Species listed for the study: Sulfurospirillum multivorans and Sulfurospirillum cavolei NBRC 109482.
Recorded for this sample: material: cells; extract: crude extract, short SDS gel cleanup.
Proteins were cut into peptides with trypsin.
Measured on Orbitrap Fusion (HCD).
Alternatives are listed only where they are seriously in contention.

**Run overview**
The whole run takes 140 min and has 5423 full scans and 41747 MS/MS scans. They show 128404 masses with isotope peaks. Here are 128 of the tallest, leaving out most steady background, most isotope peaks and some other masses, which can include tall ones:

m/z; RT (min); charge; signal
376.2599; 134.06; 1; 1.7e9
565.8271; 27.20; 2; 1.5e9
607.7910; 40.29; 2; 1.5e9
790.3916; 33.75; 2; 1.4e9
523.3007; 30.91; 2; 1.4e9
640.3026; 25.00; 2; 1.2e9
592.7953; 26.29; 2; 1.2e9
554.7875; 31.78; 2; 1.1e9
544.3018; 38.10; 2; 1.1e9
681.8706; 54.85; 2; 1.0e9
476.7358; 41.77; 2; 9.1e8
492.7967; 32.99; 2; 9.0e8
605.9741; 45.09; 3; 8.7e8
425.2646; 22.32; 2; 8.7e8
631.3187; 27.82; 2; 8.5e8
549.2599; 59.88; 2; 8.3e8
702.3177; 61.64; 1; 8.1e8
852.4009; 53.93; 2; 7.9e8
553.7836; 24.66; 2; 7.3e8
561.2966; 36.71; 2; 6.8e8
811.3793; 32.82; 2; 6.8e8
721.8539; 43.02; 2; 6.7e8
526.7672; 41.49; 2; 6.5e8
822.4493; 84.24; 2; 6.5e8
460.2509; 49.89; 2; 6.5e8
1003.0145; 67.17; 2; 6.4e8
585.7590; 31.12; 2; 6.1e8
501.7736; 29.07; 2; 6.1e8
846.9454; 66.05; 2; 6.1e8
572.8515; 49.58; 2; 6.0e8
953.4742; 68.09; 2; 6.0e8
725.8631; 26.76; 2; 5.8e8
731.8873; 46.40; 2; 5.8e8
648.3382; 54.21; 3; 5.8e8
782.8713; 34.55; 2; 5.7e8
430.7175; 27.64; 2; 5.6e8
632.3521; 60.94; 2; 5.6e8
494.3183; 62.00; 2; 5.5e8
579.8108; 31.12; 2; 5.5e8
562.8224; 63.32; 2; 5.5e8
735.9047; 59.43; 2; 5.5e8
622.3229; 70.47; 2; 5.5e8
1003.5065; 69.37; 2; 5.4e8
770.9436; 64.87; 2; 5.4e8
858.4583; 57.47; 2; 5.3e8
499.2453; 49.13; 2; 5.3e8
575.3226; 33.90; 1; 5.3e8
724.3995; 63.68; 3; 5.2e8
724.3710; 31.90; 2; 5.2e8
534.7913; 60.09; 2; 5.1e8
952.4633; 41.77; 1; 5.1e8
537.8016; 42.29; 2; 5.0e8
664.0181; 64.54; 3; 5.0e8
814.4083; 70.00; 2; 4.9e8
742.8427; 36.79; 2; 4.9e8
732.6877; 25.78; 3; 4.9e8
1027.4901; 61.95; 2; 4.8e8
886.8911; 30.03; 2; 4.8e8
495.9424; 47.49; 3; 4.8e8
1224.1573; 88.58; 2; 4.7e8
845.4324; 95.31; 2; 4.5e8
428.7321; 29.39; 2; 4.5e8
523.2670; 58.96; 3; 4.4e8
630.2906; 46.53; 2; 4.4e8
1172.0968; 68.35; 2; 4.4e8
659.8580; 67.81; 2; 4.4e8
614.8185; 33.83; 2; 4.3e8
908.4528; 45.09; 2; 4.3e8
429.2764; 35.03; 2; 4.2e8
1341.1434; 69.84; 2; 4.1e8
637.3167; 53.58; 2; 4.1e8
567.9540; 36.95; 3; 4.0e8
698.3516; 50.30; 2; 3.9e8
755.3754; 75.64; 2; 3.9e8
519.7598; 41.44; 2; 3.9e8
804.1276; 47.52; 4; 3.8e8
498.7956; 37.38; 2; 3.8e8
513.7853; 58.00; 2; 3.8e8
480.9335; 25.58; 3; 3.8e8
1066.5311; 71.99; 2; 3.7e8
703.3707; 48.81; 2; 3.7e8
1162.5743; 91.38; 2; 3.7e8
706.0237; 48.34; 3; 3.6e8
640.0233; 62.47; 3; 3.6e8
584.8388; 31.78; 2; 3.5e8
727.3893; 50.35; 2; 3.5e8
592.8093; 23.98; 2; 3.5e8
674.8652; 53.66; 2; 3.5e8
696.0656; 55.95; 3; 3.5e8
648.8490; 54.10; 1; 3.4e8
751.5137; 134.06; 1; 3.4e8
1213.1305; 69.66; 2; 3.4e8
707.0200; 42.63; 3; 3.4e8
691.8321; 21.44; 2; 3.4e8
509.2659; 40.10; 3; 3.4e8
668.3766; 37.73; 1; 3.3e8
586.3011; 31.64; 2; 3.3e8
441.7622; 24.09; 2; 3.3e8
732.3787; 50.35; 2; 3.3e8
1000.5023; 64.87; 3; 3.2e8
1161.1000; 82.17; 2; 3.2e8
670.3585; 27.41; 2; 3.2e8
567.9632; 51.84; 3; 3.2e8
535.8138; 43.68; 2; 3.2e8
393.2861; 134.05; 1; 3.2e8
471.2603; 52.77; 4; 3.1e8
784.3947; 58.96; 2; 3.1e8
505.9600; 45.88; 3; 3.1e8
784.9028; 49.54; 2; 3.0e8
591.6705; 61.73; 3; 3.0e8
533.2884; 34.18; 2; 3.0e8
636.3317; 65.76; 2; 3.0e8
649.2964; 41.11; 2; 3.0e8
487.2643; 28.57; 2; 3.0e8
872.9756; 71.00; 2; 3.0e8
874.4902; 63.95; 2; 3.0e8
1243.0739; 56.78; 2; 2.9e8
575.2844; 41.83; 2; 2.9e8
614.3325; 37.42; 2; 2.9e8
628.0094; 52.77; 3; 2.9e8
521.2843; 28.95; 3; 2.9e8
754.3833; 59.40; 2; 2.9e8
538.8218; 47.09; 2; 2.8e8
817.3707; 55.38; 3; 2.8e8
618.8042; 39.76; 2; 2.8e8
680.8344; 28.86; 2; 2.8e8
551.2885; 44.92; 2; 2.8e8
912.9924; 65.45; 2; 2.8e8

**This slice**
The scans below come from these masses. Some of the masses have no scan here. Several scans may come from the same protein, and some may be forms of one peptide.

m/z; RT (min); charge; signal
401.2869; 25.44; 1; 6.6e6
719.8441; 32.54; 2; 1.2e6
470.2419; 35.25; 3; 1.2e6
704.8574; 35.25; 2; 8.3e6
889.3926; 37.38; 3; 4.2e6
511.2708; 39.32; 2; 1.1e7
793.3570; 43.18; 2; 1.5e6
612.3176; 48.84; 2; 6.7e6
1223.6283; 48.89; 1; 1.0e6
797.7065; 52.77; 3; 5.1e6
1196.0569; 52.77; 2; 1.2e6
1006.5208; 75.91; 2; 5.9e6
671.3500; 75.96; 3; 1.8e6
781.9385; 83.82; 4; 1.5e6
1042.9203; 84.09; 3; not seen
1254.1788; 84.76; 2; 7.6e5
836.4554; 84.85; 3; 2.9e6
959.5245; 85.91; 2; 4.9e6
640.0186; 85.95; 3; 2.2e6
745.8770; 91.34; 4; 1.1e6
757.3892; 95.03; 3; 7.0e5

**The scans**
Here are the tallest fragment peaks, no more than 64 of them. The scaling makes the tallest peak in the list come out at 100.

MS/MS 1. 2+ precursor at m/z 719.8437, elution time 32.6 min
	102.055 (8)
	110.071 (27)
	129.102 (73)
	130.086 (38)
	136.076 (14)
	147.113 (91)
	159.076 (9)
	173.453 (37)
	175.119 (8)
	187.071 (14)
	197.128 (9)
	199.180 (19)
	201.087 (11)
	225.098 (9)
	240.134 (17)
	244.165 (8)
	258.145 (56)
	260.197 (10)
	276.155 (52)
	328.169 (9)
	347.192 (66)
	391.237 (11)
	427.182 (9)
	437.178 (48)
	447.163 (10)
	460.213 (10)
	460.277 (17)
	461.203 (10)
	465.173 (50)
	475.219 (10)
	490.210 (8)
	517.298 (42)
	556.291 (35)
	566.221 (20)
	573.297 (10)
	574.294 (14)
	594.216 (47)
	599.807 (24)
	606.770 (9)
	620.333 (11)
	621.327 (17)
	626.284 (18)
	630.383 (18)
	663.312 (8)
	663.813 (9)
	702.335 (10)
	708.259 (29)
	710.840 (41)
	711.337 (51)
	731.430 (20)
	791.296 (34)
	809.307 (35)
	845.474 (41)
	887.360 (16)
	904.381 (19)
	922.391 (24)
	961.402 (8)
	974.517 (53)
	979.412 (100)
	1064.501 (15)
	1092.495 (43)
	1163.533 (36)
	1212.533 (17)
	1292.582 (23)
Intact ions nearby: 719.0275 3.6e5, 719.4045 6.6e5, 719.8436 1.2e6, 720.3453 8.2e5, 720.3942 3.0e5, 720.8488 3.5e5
Best candidate: [Gln->pyro-Glu]-QESHENTLGLAEK (99%)
Source protein: Uncharacterized protein (SMUL_1041, A0AA86AMG5)
Peak identities: 102.06: immonium E, 110.07: immonium H, 129.10: y1-18, 130.09: y1-17, 147.11: y1, 201.09: int(AE), 225.10: int(SH), 258.15: y2-18, 276.16: y2, 347.19: y3, 437.18: a4, 447.16: b4-18, 460.28: y4, 465.17: b4, 490.21: b9^2, 517.30: y5, 556.29: y10^2, 566.22: a5, 594.22: b5, 599.81: y11^2, 630.38: y6, 708.26: b6, 710.84: p-18^2, 711.34: p-17^2, 731.43: y7, 791.30: b7-18, 809.31: b7, 845.47: y8, 904.38: b8-18, 922.39: b8, 961.40: b9-18, 974.52: y9, 979.41: b9, 1064.50: a10, 1092.50: b10, 1163.53: b11, 1292.58: b12

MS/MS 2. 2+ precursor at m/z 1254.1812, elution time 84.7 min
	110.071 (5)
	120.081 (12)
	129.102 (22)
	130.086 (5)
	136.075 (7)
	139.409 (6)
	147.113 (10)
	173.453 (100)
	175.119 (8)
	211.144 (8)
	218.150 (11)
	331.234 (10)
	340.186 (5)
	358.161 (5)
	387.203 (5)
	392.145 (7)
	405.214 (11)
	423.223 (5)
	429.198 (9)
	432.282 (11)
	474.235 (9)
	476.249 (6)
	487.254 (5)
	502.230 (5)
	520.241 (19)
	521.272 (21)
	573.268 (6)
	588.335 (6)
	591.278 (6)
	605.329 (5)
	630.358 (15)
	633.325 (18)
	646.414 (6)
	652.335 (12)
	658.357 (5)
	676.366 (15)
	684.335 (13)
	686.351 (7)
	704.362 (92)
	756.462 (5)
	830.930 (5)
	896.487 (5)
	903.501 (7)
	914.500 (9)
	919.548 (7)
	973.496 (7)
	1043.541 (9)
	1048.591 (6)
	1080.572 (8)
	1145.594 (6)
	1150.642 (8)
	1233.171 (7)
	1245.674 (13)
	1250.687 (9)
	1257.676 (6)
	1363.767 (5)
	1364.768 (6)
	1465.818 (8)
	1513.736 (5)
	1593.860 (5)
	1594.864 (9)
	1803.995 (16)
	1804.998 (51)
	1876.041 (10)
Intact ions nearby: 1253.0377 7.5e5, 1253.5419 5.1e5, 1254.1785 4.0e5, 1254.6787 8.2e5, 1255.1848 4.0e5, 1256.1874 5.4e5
Best candidate: KFEDLAPIETLTTEATTTLTLAK (99%)
Source protein: Uncharacterized protein (SMUL_1041, A0AA86AMG5)
Peak identities: 120.08: immonium F, 129.10: y1-18, 130.09: y1-17, 147.11: y1, 211.14: int(PI), 218.15: y2, 331.23: y3, 340.19: int(PIE), 358.16: int(EDL), 387.20: b3-18, 392.15: int(FED), 405.21: b3, 429.20: int(EDLA), 432.28: y4, 502.23: b4-18, 520.24: b4, 605.33: a5, 633.33: b5, 646.41: y6, 676.37: a6, 686.35: b6-18, 704.36: b6, 896.49: b8-18, 914.50: b8, 919.55: y9, 1043.54: b9, 1048.59: y10, 1245.67: p-17^2, 1250.69: y12, 1257.68: b11, 1363.77: y13, 1364.77: y13 iso1, 1593.86: y15, 1594.86: y15 iso1, 1804.00: y17

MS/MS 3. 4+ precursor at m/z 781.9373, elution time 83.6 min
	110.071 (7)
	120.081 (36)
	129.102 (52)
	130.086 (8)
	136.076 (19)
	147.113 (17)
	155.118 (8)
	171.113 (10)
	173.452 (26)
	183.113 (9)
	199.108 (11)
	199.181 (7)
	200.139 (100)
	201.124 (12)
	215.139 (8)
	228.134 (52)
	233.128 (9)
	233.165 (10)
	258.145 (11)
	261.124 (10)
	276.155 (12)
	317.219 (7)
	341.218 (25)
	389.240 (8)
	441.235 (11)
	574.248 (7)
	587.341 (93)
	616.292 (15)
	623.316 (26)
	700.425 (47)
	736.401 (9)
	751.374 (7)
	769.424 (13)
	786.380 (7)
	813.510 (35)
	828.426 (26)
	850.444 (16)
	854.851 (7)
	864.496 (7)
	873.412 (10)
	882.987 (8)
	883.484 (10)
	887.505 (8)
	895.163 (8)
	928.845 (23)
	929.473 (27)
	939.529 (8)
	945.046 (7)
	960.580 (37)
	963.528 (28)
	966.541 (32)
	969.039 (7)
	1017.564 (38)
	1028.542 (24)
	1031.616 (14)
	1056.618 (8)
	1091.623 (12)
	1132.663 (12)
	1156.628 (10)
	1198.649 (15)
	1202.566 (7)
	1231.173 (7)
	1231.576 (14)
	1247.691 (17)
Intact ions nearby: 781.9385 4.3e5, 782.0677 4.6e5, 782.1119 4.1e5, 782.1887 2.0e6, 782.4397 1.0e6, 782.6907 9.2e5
Best candidate: NLLTGHDVLKPYIGDKIDTAFILPTIEK (99%)
Source protein: Uncharacterized protein (SMUL_1041, A0AA86AMG5)
Peak identities: 110.07: immonium H, 120.08: immonium F, 129.10: y1-18, 130.09: y1-17, 136.08: immonium Y, 147.11: y1, 171.11: int(IG), 199.11: int(PT), 200.14: a2, 215.14: int(LT), 228.13: b2, 233.13: int(PY-28), 258.15: y2-18, 261.12: int(PY), 276.16: y2, 341.22: b3, 389.24: y3, 441.24: int(PTIE), 587.34: y5, 700.43: y6, 751.37: b7, 813.51: y7, 850.44: b8, 882.99: b16^2, 883.48: b16^2 iso1, 887.51: y16^2, 895.16: y24^3, 928.85: y25^3, 939.53: b17^2, 960.58: y8, 963.53: b9, 966.54: y26^3, 969.04: y17^2, 1017.56: y18^2, 1031.62: y9, 1091.62: b10, 1132.66: y10, 1156.63: b21^2, 1247.69: y11

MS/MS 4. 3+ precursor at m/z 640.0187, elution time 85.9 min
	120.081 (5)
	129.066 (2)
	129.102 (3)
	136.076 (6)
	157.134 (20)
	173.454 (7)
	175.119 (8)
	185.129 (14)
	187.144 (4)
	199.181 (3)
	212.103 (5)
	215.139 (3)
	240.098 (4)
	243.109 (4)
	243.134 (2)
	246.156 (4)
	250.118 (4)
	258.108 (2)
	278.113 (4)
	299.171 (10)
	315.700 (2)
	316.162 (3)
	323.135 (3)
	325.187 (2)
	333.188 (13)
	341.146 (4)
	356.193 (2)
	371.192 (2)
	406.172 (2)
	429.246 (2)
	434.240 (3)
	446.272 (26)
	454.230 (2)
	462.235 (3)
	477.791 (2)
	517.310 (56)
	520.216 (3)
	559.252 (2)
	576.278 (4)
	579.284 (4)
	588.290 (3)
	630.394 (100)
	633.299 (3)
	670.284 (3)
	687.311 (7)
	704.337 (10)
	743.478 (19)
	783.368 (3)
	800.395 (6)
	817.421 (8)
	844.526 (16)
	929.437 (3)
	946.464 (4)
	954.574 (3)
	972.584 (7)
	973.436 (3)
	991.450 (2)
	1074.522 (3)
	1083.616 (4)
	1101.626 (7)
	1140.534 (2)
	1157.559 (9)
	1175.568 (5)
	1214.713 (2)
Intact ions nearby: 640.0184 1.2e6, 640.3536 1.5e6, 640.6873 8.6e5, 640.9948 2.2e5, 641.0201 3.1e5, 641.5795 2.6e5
Best candidate: ALNYNQIEQTIIALSAR (99%)
Source protein: Uncharacterized protein (SMUL_1041, A0AA86AMG5)
Peak identities: 136.08: immonium Y, 157.13: a2, 175.12: y1, 185.13: b2, 187.14: int(TI-28), 215.14: int(TI), 240.10: int(EQ-18), 243.11: int(NQ), 243.13: int(IE), 246.16: y2, 250.12: int(NY-28), 258.11: int(EQ), 278.11: int(NY), 299.17: b3, 315.70: y6^2, 316.16: y3-17, 333.19: y3, 356.19: int(NQI), 371.19: int(QIE), 406.17: int(YNQ), 429.25: y4-17, 434.24: a4, 446.27: y4, 462.24: b4, 477.79: y9-18^2, 517.31: y5, 520.22: int(NYNQ), 559.25: b5-17, 576.28: b5, 630.39: y6, 687.31: b6-17, 704.34: b6, 743.48: y7, 800.40: b7-17, 817.42: b7, 844.53: y8, 929.44: b8-17, 946.46: b8, 954.57: y9-18, 972.58: y9, 1074.52: b9, 1083.62: y10-18, 1101.63: y10, 1157.56: b10-18, 1175.57: b10, 1214.71: y11

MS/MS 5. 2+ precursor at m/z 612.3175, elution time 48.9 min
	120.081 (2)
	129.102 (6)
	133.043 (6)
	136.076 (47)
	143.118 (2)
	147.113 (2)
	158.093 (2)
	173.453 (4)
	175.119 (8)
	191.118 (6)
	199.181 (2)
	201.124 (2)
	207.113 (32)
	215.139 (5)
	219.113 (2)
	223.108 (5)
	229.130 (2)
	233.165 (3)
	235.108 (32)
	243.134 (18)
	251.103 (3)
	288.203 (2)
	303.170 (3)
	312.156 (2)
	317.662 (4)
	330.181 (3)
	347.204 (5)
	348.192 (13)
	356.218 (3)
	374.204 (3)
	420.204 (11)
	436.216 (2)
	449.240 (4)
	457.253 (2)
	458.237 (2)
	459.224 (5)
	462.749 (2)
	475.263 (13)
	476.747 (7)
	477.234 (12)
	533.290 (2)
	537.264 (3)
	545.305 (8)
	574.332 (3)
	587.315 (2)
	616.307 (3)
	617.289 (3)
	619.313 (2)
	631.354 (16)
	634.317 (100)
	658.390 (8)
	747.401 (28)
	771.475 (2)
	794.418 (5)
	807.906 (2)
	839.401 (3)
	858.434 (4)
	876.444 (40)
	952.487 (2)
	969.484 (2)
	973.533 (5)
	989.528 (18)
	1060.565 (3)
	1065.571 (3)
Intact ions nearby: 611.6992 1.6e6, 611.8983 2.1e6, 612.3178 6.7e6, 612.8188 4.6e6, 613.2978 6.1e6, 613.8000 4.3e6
Best candidate: SFIELPTSSSR (99%)
Source protein: Uncharacterized protein (SMUL_1041, A0AA86AMG5)
Peak identities: 120.08: immonium F, 158.09: y1-17, 175.12: y1, 207.11: a2, 215.14: int(IE-28), 235.11: b2, 243.13: int(IE), 317.66: y6^2, 330.18: b3-18, 348.19: b3, 356.22: int(IEL), 374.20: y7^2, 436.22: y4, 449.24: a4, 459.22: b4-18, 477.23: b4, 537.26: y5, 616.31: y6-18, 617.29: y6-17, 634.32: y6, 747.40: y7, 858.43: y8-18, 876.44: y8, 989.53: y9
Probable second peptide in the scan: STRIEHDLIGDKEISNEC[Carbamidomethyl]YYGVQTAR/5 at m/z 611.70, with 347.20: y3, 475.26: y4, 574.33: y5, 587.32: b5, 631.35: y6, 794.42: y7, 839.40: b7, 952.49: b8, 1065.57: b9

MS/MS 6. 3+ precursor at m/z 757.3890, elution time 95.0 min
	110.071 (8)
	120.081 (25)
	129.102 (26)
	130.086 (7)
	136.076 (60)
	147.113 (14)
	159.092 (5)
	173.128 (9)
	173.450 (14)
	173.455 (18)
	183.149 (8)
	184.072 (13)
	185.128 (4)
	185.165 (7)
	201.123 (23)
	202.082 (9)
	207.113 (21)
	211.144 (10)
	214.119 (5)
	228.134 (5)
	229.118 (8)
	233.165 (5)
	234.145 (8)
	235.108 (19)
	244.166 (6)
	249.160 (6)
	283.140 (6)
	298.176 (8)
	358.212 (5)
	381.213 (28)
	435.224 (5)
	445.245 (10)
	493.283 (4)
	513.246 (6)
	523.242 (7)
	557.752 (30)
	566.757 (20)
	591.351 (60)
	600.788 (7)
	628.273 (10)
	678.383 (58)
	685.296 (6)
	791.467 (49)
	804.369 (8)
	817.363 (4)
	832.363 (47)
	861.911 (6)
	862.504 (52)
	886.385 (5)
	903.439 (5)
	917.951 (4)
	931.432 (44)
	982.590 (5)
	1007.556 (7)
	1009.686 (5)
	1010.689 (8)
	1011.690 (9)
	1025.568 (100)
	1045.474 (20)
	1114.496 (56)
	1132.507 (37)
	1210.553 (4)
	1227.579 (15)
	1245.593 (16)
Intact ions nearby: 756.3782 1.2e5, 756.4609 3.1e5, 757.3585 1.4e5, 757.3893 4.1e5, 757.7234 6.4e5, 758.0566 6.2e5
Best candidate: DIFHDGFVNSIYALSPIFSK (99%)
Source protein: Uncharacterized protein (SMUL_1041, A0AA86AMG5)
Peak identities: 110.07: immonium H, 120.08: immonium F, 129.10: y1-18, 130.09: y1-17, 136.08: immonium Y, 147.11: y1, 183.15: int(PI-28), 184.07: int(NS-18), 185.13: int(AL), 201.12: a2, 202.08: int(NS), 207.11: int(YA-28), 211.14: int(PI), 214.12: int(VN), 229.12: b2, 234.15: y2, 235.11: int(YA), 298.18: int(LSP), 358.21: int(PIF), 381.21: y3, 435.22: int(SIYA), 445.25: int(SPIF), 513.25: b4, 523.24: b9^2, 557.75: b10-18^2, 566.76: b10^2, 591.35: y5, 628.27: b5, 678.38: y6, 685.30: b6, 791.47: y7, 804.37: a7, 832.36: b7, 862.50: y8, 903.44: a8, 931.43: b8, 1007.56: y9-18, 1025.57: y9, 1045.47: b9, 1114.50: b10-18, 1132.51: b10, 1227.58: b11-18, 1245.59: b11

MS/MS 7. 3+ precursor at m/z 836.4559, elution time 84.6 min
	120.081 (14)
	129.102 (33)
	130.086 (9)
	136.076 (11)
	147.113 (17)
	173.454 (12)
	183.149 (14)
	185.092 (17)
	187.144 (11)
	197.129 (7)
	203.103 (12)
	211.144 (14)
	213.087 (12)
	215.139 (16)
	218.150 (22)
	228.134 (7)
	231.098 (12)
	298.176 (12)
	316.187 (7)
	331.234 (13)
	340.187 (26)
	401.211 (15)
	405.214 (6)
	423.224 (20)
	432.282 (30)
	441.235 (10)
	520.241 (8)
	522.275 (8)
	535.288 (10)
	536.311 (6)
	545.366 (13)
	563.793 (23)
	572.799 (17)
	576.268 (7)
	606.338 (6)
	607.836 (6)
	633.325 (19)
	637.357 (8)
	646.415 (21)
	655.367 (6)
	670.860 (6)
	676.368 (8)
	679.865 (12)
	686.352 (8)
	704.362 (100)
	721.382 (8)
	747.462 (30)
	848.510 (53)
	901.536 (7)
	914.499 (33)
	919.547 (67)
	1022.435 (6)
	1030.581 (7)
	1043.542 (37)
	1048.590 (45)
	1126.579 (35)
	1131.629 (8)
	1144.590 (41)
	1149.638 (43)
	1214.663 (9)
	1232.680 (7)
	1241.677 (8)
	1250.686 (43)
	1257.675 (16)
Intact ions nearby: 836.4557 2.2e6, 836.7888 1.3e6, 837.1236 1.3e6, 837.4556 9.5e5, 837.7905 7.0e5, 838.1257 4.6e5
Same neutral mass as scan 2, at another charge and at about the same time. The peaks in common include scan 2's y1, y2, y3, y4, y6, y9, y10 and y12.
Best candidate: KFEDLAPIETLTTEATTTLTLAK (99%)
Source protein: Uncharacterized protein (SMUL_1041, A0AA86AMG5)
Peak identities: 120.08: immonium F, 129.10: y1-18, 130.09: y1-17, 147.11: y1, 183.15: int(PI-28), 185.09: int(TT-18), 187.14: int(TL-28), 197.13: int(TL-18), 203.10: int(TT), 211.14: int(PI), 213.09: int(ET-18), 215.14: int(TL), 218.15: y2, 231.10: int(ET), 298.18: int(TLT-18), 316.19: int(TLT), 331.23: y3, 340.19: int(PIE), 401.21: b7^2, 405.21: b3, 432.28: y4, 441.24: int(PIET), 520.24: b4, 522.28: b9^2, 545.37: y5, 563.79: b10-18^2, 572.80: b10^2, 633.33: b5, 646.42: y6, 655.37: int(PIETLT), 670.86: b12-18^2, 676.37: a6, 679.87: b12^2, 686.35: b6-18, 704.36: b6, 721.38: b13-18^2, 747.46: y7, 848.51: y8, 901.54: y9-18, 914.50: b8, 919.55: y9, 1030.58: y10-18, 1043.54: b9, 1048.59: y10, 1126.58: b10-18, 1131.63: y11-18, 1144.59: b10, 1149.64: y11, 1232.68: y12-18, 1250.69: y12, 1257.68: b11

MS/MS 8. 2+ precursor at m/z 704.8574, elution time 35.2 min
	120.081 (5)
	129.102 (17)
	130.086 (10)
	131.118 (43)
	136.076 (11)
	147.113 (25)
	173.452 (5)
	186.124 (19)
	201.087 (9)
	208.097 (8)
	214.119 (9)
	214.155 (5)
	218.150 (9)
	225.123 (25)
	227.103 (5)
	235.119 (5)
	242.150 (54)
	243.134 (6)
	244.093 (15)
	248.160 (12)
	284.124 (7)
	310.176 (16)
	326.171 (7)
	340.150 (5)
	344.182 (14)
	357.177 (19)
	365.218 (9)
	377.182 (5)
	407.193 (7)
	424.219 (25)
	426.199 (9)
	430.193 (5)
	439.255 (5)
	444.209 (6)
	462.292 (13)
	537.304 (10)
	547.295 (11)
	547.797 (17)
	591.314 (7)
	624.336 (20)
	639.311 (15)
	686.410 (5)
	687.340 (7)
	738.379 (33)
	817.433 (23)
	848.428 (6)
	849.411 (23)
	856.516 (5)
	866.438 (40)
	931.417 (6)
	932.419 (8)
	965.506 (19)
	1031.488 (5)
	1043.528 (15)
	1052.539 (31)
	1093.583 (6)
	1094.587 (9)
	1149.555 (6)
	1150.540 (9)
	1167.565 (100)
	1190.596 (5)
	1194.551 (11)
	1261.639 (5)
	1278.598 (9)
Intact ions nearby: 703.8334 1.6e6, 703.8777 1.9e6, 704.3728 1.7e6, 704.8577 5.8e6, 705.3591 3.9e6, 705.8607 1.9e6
Best candidate: LQDSVQNSLNYK (99%)
Source protein: Uncharacterized protein (SMUL_1041, A0AA86AMG5)
Peak identities: 129.10: y1-18, 130.09: y1-17, 136.08: immonium Y, 147.11: y1, 214.16: a2, 225.12: b2-17, 242.15: b2, 244.09: int(QD), 310.18: y2, 340.15: b3-17, 357.18: b3, 407.19: y3-17, 424.22: y3, 426.20: b4-18, 430.19: int(QDSV), 444.21: b4, 537.30: y4, 624.34: y5, 639.31: y11-18^2, 738.38: y6, 848.43: y7-18, 849.41: y7-17, 866.44: y7, 965.51: y8, 1052.54: y9, 1149.56: y10-18, 1150.54: y10-17, 1167.57: y10, 1278.60: y11-17

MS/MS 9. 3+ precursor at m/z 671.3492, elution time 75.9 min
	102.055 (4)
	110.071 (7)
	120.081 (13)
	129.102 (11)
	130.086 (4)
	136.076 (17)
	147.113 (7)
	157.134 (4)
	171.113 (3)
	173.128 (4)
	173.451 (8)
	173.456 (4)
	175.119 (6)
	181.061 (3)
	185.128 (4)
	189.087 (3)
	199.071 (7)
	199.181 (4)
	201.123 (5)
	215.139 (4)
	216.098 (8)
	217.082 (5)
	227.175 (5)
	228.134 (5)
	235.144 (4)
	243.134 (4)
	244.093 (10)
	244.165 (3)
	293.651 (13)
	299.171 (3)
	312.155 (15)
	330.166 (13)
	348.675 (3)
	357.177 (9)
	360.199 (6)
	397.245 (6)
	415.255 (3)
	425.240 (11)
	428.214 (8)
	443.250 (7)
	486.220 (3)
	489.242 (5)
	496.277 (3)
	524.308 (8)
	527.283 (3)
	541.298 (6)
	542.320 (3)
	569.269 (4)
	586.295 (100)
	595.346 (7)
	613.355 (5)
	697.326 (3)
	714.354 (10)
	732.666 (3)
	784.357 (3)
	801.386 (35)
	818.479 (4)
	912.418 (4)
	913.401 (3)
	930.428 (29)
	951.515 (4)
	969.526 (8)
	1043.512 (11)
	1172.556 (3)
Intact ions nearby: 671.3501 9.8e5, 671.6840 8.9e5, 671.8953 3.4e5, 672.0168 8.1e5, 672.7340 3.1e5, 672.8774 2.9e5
Best candidate: ESLLVALNELESQPENAR (99%)
Source protein: Uncharacterized protein (SMUL_1041, A0AA86AMG5)
Peak identities: 102.06: a1, 157.13: int(AL-28), 171.11: int(VA), 173.13: int(SL-28), 175.12: y1, 185.13: int(AL), 189.09: a2, 199.07: b2-18, 199.18: int(LL-28), 201.12: int(SL), 215.14: int(EL-28), 216.10: int(SQ), 217.08: b2, 227.18: int(LL), 228.13: int(LN), 243.13: int(EL), 244.09: int(NE), 293.65: y5^2, 299.17: int(ALN), 312.16: b3-18, 330.17: b3, 348.68: y6-18^2, 357.18: int(LNE), 360.20: y3, 415.26: a4, 425.24: b4-18, 428.21: int(ALNE), 443.25: b4, 486.22: int(NELE), 489.24: y4, 524.31: b5-18, 542.32: b5, 569.27: y5-17, 586.30: y5, 595.35: b6-18, 613.36: b6, 697.33: y6-17, 714.35: y6, 784.36: y7-17, 801.39: y7, 912.42: y8-18, 913.40: y8-17, 930.43: y8, 951.52: b9-18, 969.53: b9, 1043.51: y9, 1172.56: y10

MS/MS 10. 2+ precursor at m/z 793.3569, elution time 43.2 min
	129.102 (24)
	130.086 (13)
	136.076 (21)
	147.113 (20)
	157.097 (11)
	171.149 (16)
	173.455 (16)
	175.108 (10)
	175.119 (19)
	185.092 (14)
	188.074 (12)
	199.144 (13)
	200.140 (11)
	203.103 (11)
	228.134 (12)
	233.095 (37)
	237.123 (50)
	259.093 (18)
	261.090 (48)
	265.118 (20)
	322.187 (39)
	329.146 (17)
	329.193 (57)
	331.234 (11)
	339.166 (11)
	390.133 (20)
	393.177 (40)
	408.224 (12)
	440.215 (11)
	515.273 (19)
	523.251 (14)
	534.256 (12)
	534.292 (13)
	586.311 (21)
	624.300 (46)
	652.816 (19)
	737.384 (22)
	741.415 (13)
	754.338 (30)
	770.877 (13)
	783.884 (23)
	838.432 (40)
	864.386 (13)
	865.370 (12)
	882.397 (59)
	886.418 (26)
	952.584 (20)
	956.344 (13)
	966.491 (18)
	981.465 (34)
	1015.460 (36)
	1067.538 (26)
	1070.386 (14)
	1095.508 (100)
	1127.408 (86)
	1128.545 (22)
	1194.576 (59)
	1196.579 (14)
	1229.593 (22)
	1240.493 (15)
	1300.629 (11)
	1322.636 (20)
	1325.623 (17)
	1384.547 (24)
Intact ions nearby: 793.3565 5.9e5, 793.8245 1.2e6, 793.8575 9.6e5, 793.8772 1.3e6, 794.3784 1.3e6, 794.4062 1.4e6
Best candidate: MEEETQTITDNFK (99%)
Source protein: Uncharacterized protein (SMUL_1041, A0AA86AMG5)
Peak identities: 129.10: y1-18, 130.09: y1-17, 147.11: y1, 233.10: a2, 261.09: b2, 390.13: b3, 408.22: y3, 523.25: y4, 624.30: y5, 737.38: y6, 838.43: y7, 966.49: y8, 1067.54: y9, 1196.58: y10, 1325.62: y11
Probable second peptide in the scan: TYQVNVQSETDFR/2 at m/z 793.88, with 175.12: y1, 265.12: b2, 322.19: y2, 393.18: b3, 754.34: y6, 882.40: y7, 981.47: y8, 1095.51: y9, 1194.58: y10, 1322.64: y11

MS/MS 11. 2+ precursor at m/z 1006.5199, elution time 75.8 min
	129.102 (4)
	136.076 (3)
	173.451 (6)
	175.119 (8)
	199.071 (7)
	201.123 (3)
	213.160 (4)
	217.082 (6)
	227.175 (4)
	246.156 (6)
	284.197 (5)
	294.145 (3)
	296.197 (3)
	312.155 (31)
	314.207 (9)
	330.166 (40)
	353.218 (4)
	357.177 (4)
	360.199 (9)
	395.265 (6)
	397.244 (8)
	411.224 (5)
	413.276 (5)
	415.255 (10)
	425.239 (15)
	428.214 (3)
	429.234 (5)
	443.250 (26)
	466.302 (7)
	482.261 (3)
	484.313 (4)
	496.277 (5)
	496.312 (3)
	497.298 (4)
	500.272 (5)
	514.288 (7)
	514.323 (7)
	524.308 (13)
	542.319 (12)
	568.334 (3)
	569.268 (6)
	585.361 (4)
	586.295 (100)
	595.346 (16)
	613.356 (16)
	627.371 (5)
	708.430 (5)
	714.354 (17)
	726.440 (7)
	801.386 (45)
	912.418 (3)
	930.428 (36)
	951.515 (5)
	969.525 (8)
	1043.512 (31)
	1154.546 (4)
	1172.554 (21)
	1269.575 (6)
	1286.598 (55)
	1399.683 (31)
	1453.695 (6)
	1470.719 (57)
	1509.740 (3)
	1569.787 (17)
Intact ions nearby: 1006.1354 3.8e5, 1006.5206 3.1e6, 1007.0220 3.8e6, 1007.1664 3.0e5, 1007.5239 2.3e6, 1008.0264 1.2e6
Same neutral mass as scan 9, in a different charge state and at about the same time. Recurring here: that scan's y1, y3, y5, y6, y7, y8, y9 and y10.
Best candidate: ESLLVALNELESQPENAR (99%)
Source protein: Uncharacterized protein (SMUL_1041, A0AA86AMG5)
Peak identities: 175.12: y1, 199.07: b2-18, 201.12: int(SL), 213.16: int(LV), 217.08: b2, 227.18: int(LL), 246.16: y2, 284.20: int(LVA), 296.20: int(SLL-18), 312.16: b3-18, 314.21: int(SLL), 330.17: b3, 357.18: int(LNE), 360.20: y3, 413.28: int(SLLV), 415.26: a4, 425.24: b4-18, 428.21: int(ALNE), 443.25: b4, 514.32: a5, 524.31: b5-18, 542.32: b5, 569.27: y5-17, 585.36: a6, 586.30: y5, 595.35: b6-18, 613.36: b6, 708.43: b7-18, 714.35: y6, 726.44: b7, 801.39: y7, 912.42: y8-18, 930.43: y8, 951.52: b9-18, 969.53: b9, 1043.51: y9, 1154.55: y10-18, 1172.55: y10, 1269.58: y11-17, 1286.60: y11, 1399.68: y12, 1453.70: y13-17, 1470.72: y13, 1569.79: y14

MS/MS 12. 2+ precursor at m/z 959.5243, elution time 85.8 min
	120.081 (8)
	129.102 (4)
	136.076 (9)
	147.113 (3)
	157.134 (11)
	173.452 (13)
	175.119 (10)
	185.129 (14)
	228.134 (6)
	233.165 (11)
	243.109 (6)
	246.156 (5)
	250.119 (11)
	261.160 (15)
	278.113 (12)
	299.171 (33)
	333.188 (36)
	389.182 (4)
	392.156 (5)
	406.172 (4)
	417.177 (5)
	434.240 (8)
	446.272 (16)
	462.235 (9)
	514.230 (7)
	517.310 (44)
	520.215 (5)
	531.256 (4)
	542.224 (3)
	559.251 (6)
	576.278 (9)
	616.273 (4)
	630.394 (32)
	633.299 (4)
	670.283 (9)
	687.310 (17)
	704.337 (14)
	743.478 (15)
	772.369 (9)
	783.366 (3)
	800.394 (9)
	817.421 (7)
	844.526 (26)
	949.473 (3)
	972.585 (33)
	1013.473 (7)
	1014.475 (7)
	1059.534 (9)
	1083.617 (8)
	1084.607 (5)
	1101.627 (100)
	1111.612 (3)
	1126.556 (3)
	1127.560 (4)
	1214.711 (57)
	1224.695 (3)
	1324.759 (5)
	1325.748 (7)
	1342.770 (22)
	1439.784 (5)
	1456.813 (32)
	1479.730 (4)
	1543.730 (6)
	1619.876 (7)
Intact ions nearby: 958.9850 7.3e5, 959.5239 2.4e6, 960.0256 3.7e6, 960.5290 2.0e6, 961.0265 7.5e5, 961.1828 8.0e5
Same neutral mass as scan 4, at another charge and at about the same time. Recurring here: scan 4's y4, y5, y6, y7, y8, y9, y10 and y11.
Best candidate: ALNYNQIEQTIIALSAR (99%)
Source protein: Uncharacterized protein (SMUL_1041, A0AA86AMG5)
Peak identities: 136.08: immonium Y, 157.13: a2, 175.12: y1, 185.13: b2, 228.13: int(LN), 243.11: int(NQ), 246.16: y2, 250.12: int(NY-28), 278.11: int(NY), 299.17: b3, 333.19: y3, 392.16: int(NYN), 406.17: int(YNQ), 434.24: a4, 446.27: y4, 462.24: b4, 517.31: y5, 520.22: int(NYNQ), 559.25: b5-17, 576.28: b5, 630.39: y6, 687.31: b6-17, 704.34: b6, 743.48: y7, 800.39: b7-17, 817.42: b7, 844.53: y8, 972.59: y9, 1083.62: y10-18, 1084.61: y10-17, 1101.63: y10, 1214.71: y11, 1324.76: y12-18, 1325.75: y12-17, 1342.77: y12, 1439.78: y13-17, 1456.81: y13, 1619.88: y14

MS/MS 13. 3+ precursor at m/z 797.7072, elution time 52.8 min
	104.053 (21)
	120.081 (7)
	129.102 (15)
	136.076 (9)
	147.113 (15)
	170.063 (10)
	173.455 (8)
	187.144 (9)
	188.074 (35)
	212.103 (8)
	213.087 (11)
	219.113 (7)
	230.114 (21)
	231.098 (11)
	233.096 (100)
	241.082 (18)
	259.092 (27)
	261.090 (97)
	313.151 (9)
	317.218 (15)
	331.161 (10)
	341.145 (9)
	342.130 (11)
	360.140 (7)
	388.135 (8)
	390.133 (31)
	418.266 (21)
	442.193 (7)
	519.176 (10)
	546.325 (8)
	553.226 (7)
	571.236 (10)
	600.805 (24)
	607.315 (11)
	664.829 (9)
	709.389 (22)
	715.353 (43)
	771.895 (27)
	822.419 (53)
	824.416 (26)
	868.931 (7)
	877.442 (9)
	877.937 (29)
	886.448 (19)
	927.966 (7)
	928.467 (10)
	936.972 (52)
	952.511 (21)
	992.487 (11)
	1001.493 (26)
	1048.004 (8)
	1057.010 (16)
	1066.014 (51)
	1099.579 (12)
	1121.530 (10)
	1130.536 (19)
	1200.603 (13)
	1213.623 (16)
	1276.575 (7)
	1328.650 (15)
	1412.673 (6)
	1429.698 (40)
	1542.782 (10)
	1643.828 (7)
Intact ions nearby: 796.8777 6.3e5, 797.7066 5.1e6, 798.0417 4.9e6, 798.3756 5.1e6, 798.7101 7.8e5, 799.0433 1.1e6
Relative to scan 10, this peptide measures about 805.40 Da heavier. Recurring here: scan 10's b2, b3 and y1. Shifted by that mass: scan 10's y3 to 1213.62 (y10 here), y4 to 1328.65 (y11 here), y5 to 1429.70 (y12 here), y6 to 1542.78 (y13 here), y7 to 1643.83 (y14 here).
Best candidate: MEEETQTITDNFKDYQTGLK (99%)
Source protein: Uncharacterized protein (SMUL_1041, A0AA86AMG5)
Peak identities: 104.05: immonium M, 120.08: immonium F, 129.10: y1-18, 136.08: immonium Y, 147.11: y1, 212.10: int(TQ-18), 213.09: int(ET-18), 230.11: int(TQ), 231.10: int(ET), 233.10: a2, 241.08: int(EE-18), 259.09: int(EE), 261.09: b2, 313.15: int(TQT-18), 317.22: y3, 331.16: int(TQT), 342.13: int(EET-18), 360.14: int(EET), 388.14: int(EEE), 390.13: b3, 418.27: y4, 519.18: b4, 546.33: y5, 607.32: y10^2, 664.83: y11^2, 709.39: y6, 715.35: y12^2, 771.90: y13^2, 822.42: y14^2, 824.42: y7, 877.44: y15-18^2, 877.94: y15-17^2, 886.45: y15^2, 927.97: y16-18^2, 928.47: y16-17^2, 936.97: y16^2, 952.51: y8, 992.49: y17-18^2, 1001.49: y17^2, 1057.01: y18-18^2, 1066.01: y18^2, 1099.58: y9, 1121.53: y19-18^2, 1130.54: y19^2, 1213.62: y10, 1328.65: y11, 1412.67: y12-17, 1429.70: y12, 1542.78: y13, 1643.83: y14

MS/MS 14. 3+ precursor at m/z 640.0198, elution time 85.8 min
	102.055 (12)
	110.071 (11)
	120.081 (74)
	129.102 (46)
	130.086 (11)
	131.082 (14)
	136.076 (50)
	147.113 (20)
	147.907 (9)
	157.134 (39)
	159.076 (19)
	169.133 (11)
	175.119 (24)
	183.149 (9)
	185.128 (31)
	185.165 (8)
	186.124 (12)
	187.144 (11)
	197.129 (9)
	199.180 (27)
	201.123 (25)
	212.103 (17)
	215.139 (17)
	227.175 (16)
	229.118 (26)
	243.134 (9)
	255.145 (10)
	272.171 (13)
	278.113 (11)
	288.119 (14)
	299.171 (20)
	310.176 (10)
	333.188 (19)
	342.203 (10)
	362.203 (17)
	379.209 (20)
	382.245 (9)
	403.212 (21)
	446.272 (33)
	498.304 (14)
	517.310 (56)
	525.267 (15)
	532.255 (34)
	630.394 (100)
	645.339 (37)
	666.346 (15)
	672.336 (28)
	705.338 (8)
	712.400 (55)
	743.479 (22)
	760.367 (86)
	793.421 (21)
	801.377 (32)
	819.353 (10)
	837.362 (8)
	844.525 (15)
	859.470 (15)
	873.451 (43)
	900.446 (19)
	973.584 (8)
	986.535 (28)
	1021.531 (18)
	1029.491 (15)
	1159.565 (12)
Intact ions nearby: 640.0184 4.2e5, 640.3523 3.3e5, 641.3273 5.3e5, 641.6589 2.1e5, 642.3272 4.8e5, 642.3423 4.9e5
Same precursor as scan 4 and at about the same time. The peaks in common include scan 4's b3, y1, y3, y4, y5, y6, y7 and y8.
Best candidate: ALNYNQIEQTIIALSAR (99%)
Source protein: Uncharacterized protein (SMUL_1041, A0AA86AMG5)
Peak identities: 102.06: immonium E, 136.08: immonium Y, 157.13: a2, 175.12: y1, 185.13: b2, 299.17: b3, 333.19: y3, 446.27: y4, 517.31: y5, 630.39: y6, 743.48: y7, 844.53: y8

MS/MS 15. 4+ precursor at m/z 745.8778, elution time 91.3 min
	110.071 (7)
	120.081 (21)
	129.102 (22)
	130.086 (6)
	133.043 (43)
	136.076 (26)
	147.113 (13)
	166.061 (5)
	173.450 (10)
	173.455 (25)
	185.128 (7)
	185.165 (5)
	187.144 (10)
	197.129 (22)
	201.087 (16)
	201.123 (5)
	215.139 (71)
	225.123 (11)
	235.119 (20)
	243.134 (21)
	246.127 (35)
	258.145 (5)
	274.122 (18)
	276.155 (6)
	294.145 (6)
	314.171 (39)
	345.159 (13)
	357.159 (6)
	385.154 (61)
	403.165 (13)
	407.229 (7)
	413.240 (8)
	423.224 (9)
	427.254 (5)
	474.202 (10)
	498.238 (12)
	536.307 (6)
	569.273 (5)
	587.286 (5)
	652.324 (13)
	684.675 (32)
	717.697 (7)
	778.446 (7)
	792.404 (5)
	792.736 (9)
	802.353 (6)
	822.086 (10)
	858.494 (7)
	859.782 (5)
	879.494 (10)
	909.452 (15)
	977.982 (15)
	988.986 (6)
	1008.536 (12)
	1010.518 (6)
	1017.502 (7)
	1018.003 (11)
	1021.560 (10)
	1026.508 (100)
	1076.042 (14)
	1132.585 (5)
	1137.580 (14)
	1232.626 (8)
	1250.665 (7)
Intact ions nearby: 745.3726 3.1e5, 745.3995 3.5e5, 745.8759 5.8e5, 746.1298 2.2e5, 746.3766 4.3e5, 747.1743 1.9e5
Best candidate: EIC[Carbamidomethyl]LAEIVPHFDASFLEETNKLFEK at M+1 (99%)
Source protein: Uncharacterized protein (SMUL_1041, A0AA86AMG5)
Peak identities: 110.07: immonium H, 120.08: immonium F, 129.10: y1-18, 130.09: y1-17, 133.04: immonium C(cam), 147.11: y1, 185.13: int(LA), 197.13: int(VP), 201.09: int(AE), 215.14: a2, 225.12: b2-18, 235.12: int(PH), 243.13: b2, 246.13: int(IC[Carbamidomethyl]-28), 258.15: y2-18, 274.12: int(IC[Carbamidomethyl]), 276.16: y2, 314.17: int(LAE), 345.16: int(C[Carbamidomethyl]LA), 385.15: b3-18, 403.17: b3, 413.24: int(AEIV), 423.22: y3, 427.25: int(LAEI), 474.20: int(C[Carbamidomethyl]LAE), 498.24: b4-18, 536.31: y4, 569.27: b5-18, 587.29: b5, 652.32: y16^3, 684.68: y17^3, 717.70: y18^3, 778.45: y6, 822.09: y21^3, 859.78: y22^3, 879.49: y7, 909.45: y15^2, 977.98: y16^2, 1008.54: y8, 1017.50: y17-18^2, 1018.00: y17-17^2, 1026.51: y17^2, 1076.04: y18^2, 1132.59: y19^2, 1137.58: y9, 1232.63: y21^2, 1250.67: y10

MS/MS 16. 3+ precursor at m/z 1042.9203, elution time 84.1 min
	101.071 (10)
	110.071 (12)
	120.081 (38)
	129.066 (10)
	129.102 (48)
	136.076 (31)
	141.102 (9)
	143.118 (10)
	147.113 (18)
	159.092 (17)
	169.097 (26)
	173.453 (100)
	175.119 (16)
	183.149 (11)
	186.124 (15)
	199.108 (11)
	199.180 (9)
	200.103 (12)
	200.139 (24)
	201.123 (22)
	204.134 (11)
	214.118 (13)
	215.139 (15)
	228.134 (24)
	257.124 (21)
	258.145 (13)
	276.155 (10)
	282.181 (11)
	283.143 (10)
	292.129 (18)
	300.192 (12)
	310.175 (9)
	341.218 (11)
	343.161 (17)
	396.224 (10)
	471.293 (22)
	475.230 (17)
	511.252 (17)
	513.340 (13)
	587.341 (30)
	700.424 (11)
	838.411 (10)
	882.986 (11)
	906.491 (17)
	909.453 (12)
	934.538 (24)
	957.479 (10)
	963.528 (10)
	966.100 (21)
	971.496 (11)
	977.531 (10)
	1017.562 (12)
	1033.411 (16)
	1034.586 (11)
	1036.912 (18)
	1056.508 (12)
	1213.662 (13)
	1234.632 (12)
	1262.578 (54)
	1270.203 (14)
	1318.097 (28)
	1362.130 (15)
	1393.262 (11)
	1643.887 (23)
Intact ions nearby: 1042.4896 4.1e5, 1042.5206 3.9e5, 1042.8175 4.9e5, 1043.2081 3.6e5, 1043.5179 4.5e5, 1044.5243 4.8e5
Best candidate: NLLTGHDVLKPYIGDKIDTAFILPTIEK at M+2 (90%)
Source protein: Uncharacterized protein (SMUL_1041, A0AA86AMG5)
Peak identities: 110.07: immonium H, 120.08: immonium F, 129.10: y1-18, 136.08: immonium Y, 147.11: y1, 200.14: a2, 228.13: b2, 258.15: y2-18, 276.16: y2, 341.22: b3, 587.34: y5, 700.42: y6, 882.99: b16^2, 963.53: b9, 1017.56: y18^2, 1643.89: y15-17

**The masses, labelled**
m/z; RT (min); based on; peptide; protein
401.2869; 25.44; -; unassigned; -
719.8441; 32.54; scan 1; [Gln->pyro-Glu]-QESHENTLGLAEK; Uncharacterized protein (A0AA86AMG5)
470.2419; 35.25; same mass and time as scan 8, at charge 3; LQDSVQNSLNYK; Uncharacterized protein (A0AA86AMG5)
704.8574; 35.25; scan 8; LQDSVQNSLNYK; Uncharacterized protein (A0AA86AMG5)
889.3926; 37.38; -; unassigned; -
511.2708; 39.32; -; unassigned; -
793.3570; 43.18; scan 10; MEEETQTITDNFK; Uncharacterized protein (A0AA86AMG5)
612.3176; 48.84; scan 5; SFIELPTSSSR; Uncharacterized protein (A0AA86AMG5)
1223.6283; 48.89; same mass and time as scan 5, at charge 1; SFIELPTSSSR; Uncharacterized protein (A0AA86AMG5)
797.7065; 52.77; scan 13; MEEETQTITDNFKDYQTGLK; Uncharacterized protein (A0AA86AMG5)
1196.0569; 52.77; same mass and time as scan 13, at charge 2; MEEETQTITDNFKDYQTGLK; Uncharacterized protein (A0AA86AMG5)
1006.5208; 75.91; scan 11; ESLLVALNELESQPENAR; Uncharacterized protein (A0AA86AMG5)
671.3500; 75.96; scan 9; ESLLVALNELESQPENAR; Uncharacterized protein (A0AA86AMG5)
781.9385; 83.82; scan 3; NLLTGHDVLKPYIGDKIDTAFILPTIEK; Uncharacterized protein (A0AA86AMG5)
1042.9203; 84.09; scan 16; NLLTGHDVLKPYIGDKIDTAFILPTIEK at M+2; Uncharacterized protein (A0AA86AMG5)
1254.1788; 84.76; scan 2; KFEDLAPIETLTTEATTTLTLAK; Uncharacterized protein (A0AA86AMG5)
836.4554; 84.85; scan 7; KFEDLAPIETLTTEATTTLTLAK; Uncharacterized protein (A0AA86AMG5)
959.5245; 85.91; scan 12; ALNYNQIEQTIIALSAR; Uncharacterized protein (A0AA86AMG5)
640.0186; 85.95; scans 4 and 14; ALNYNQIEQTIIALSAR; Uncharacterized protein (A0AA86AMG5)
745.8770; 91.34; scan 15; EIC[Carbamidomethyl]LAEIVPHFDASFLEETNKLFEK at M+1; Uncharacterized protein (A0AA86AMG5)
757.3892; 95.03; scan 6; DIFHDGFVNSIYALSPIFSK; Uncharacterized protein (A0AA86AMG5)

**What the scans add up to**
- Scans 1, 2, 3, 4, 5, 6, 7, 8, 9, 10, 11, 12, 13, 14, 15 and 16: 11 peptides of Uncharacterized protein (SMUL_1041, A0AA86AMG5). These scans cover residues 5-41, 71-81, 90-107, 118-154, 159-181, 248-267, 304-331 and 344-356 of its 373 residues.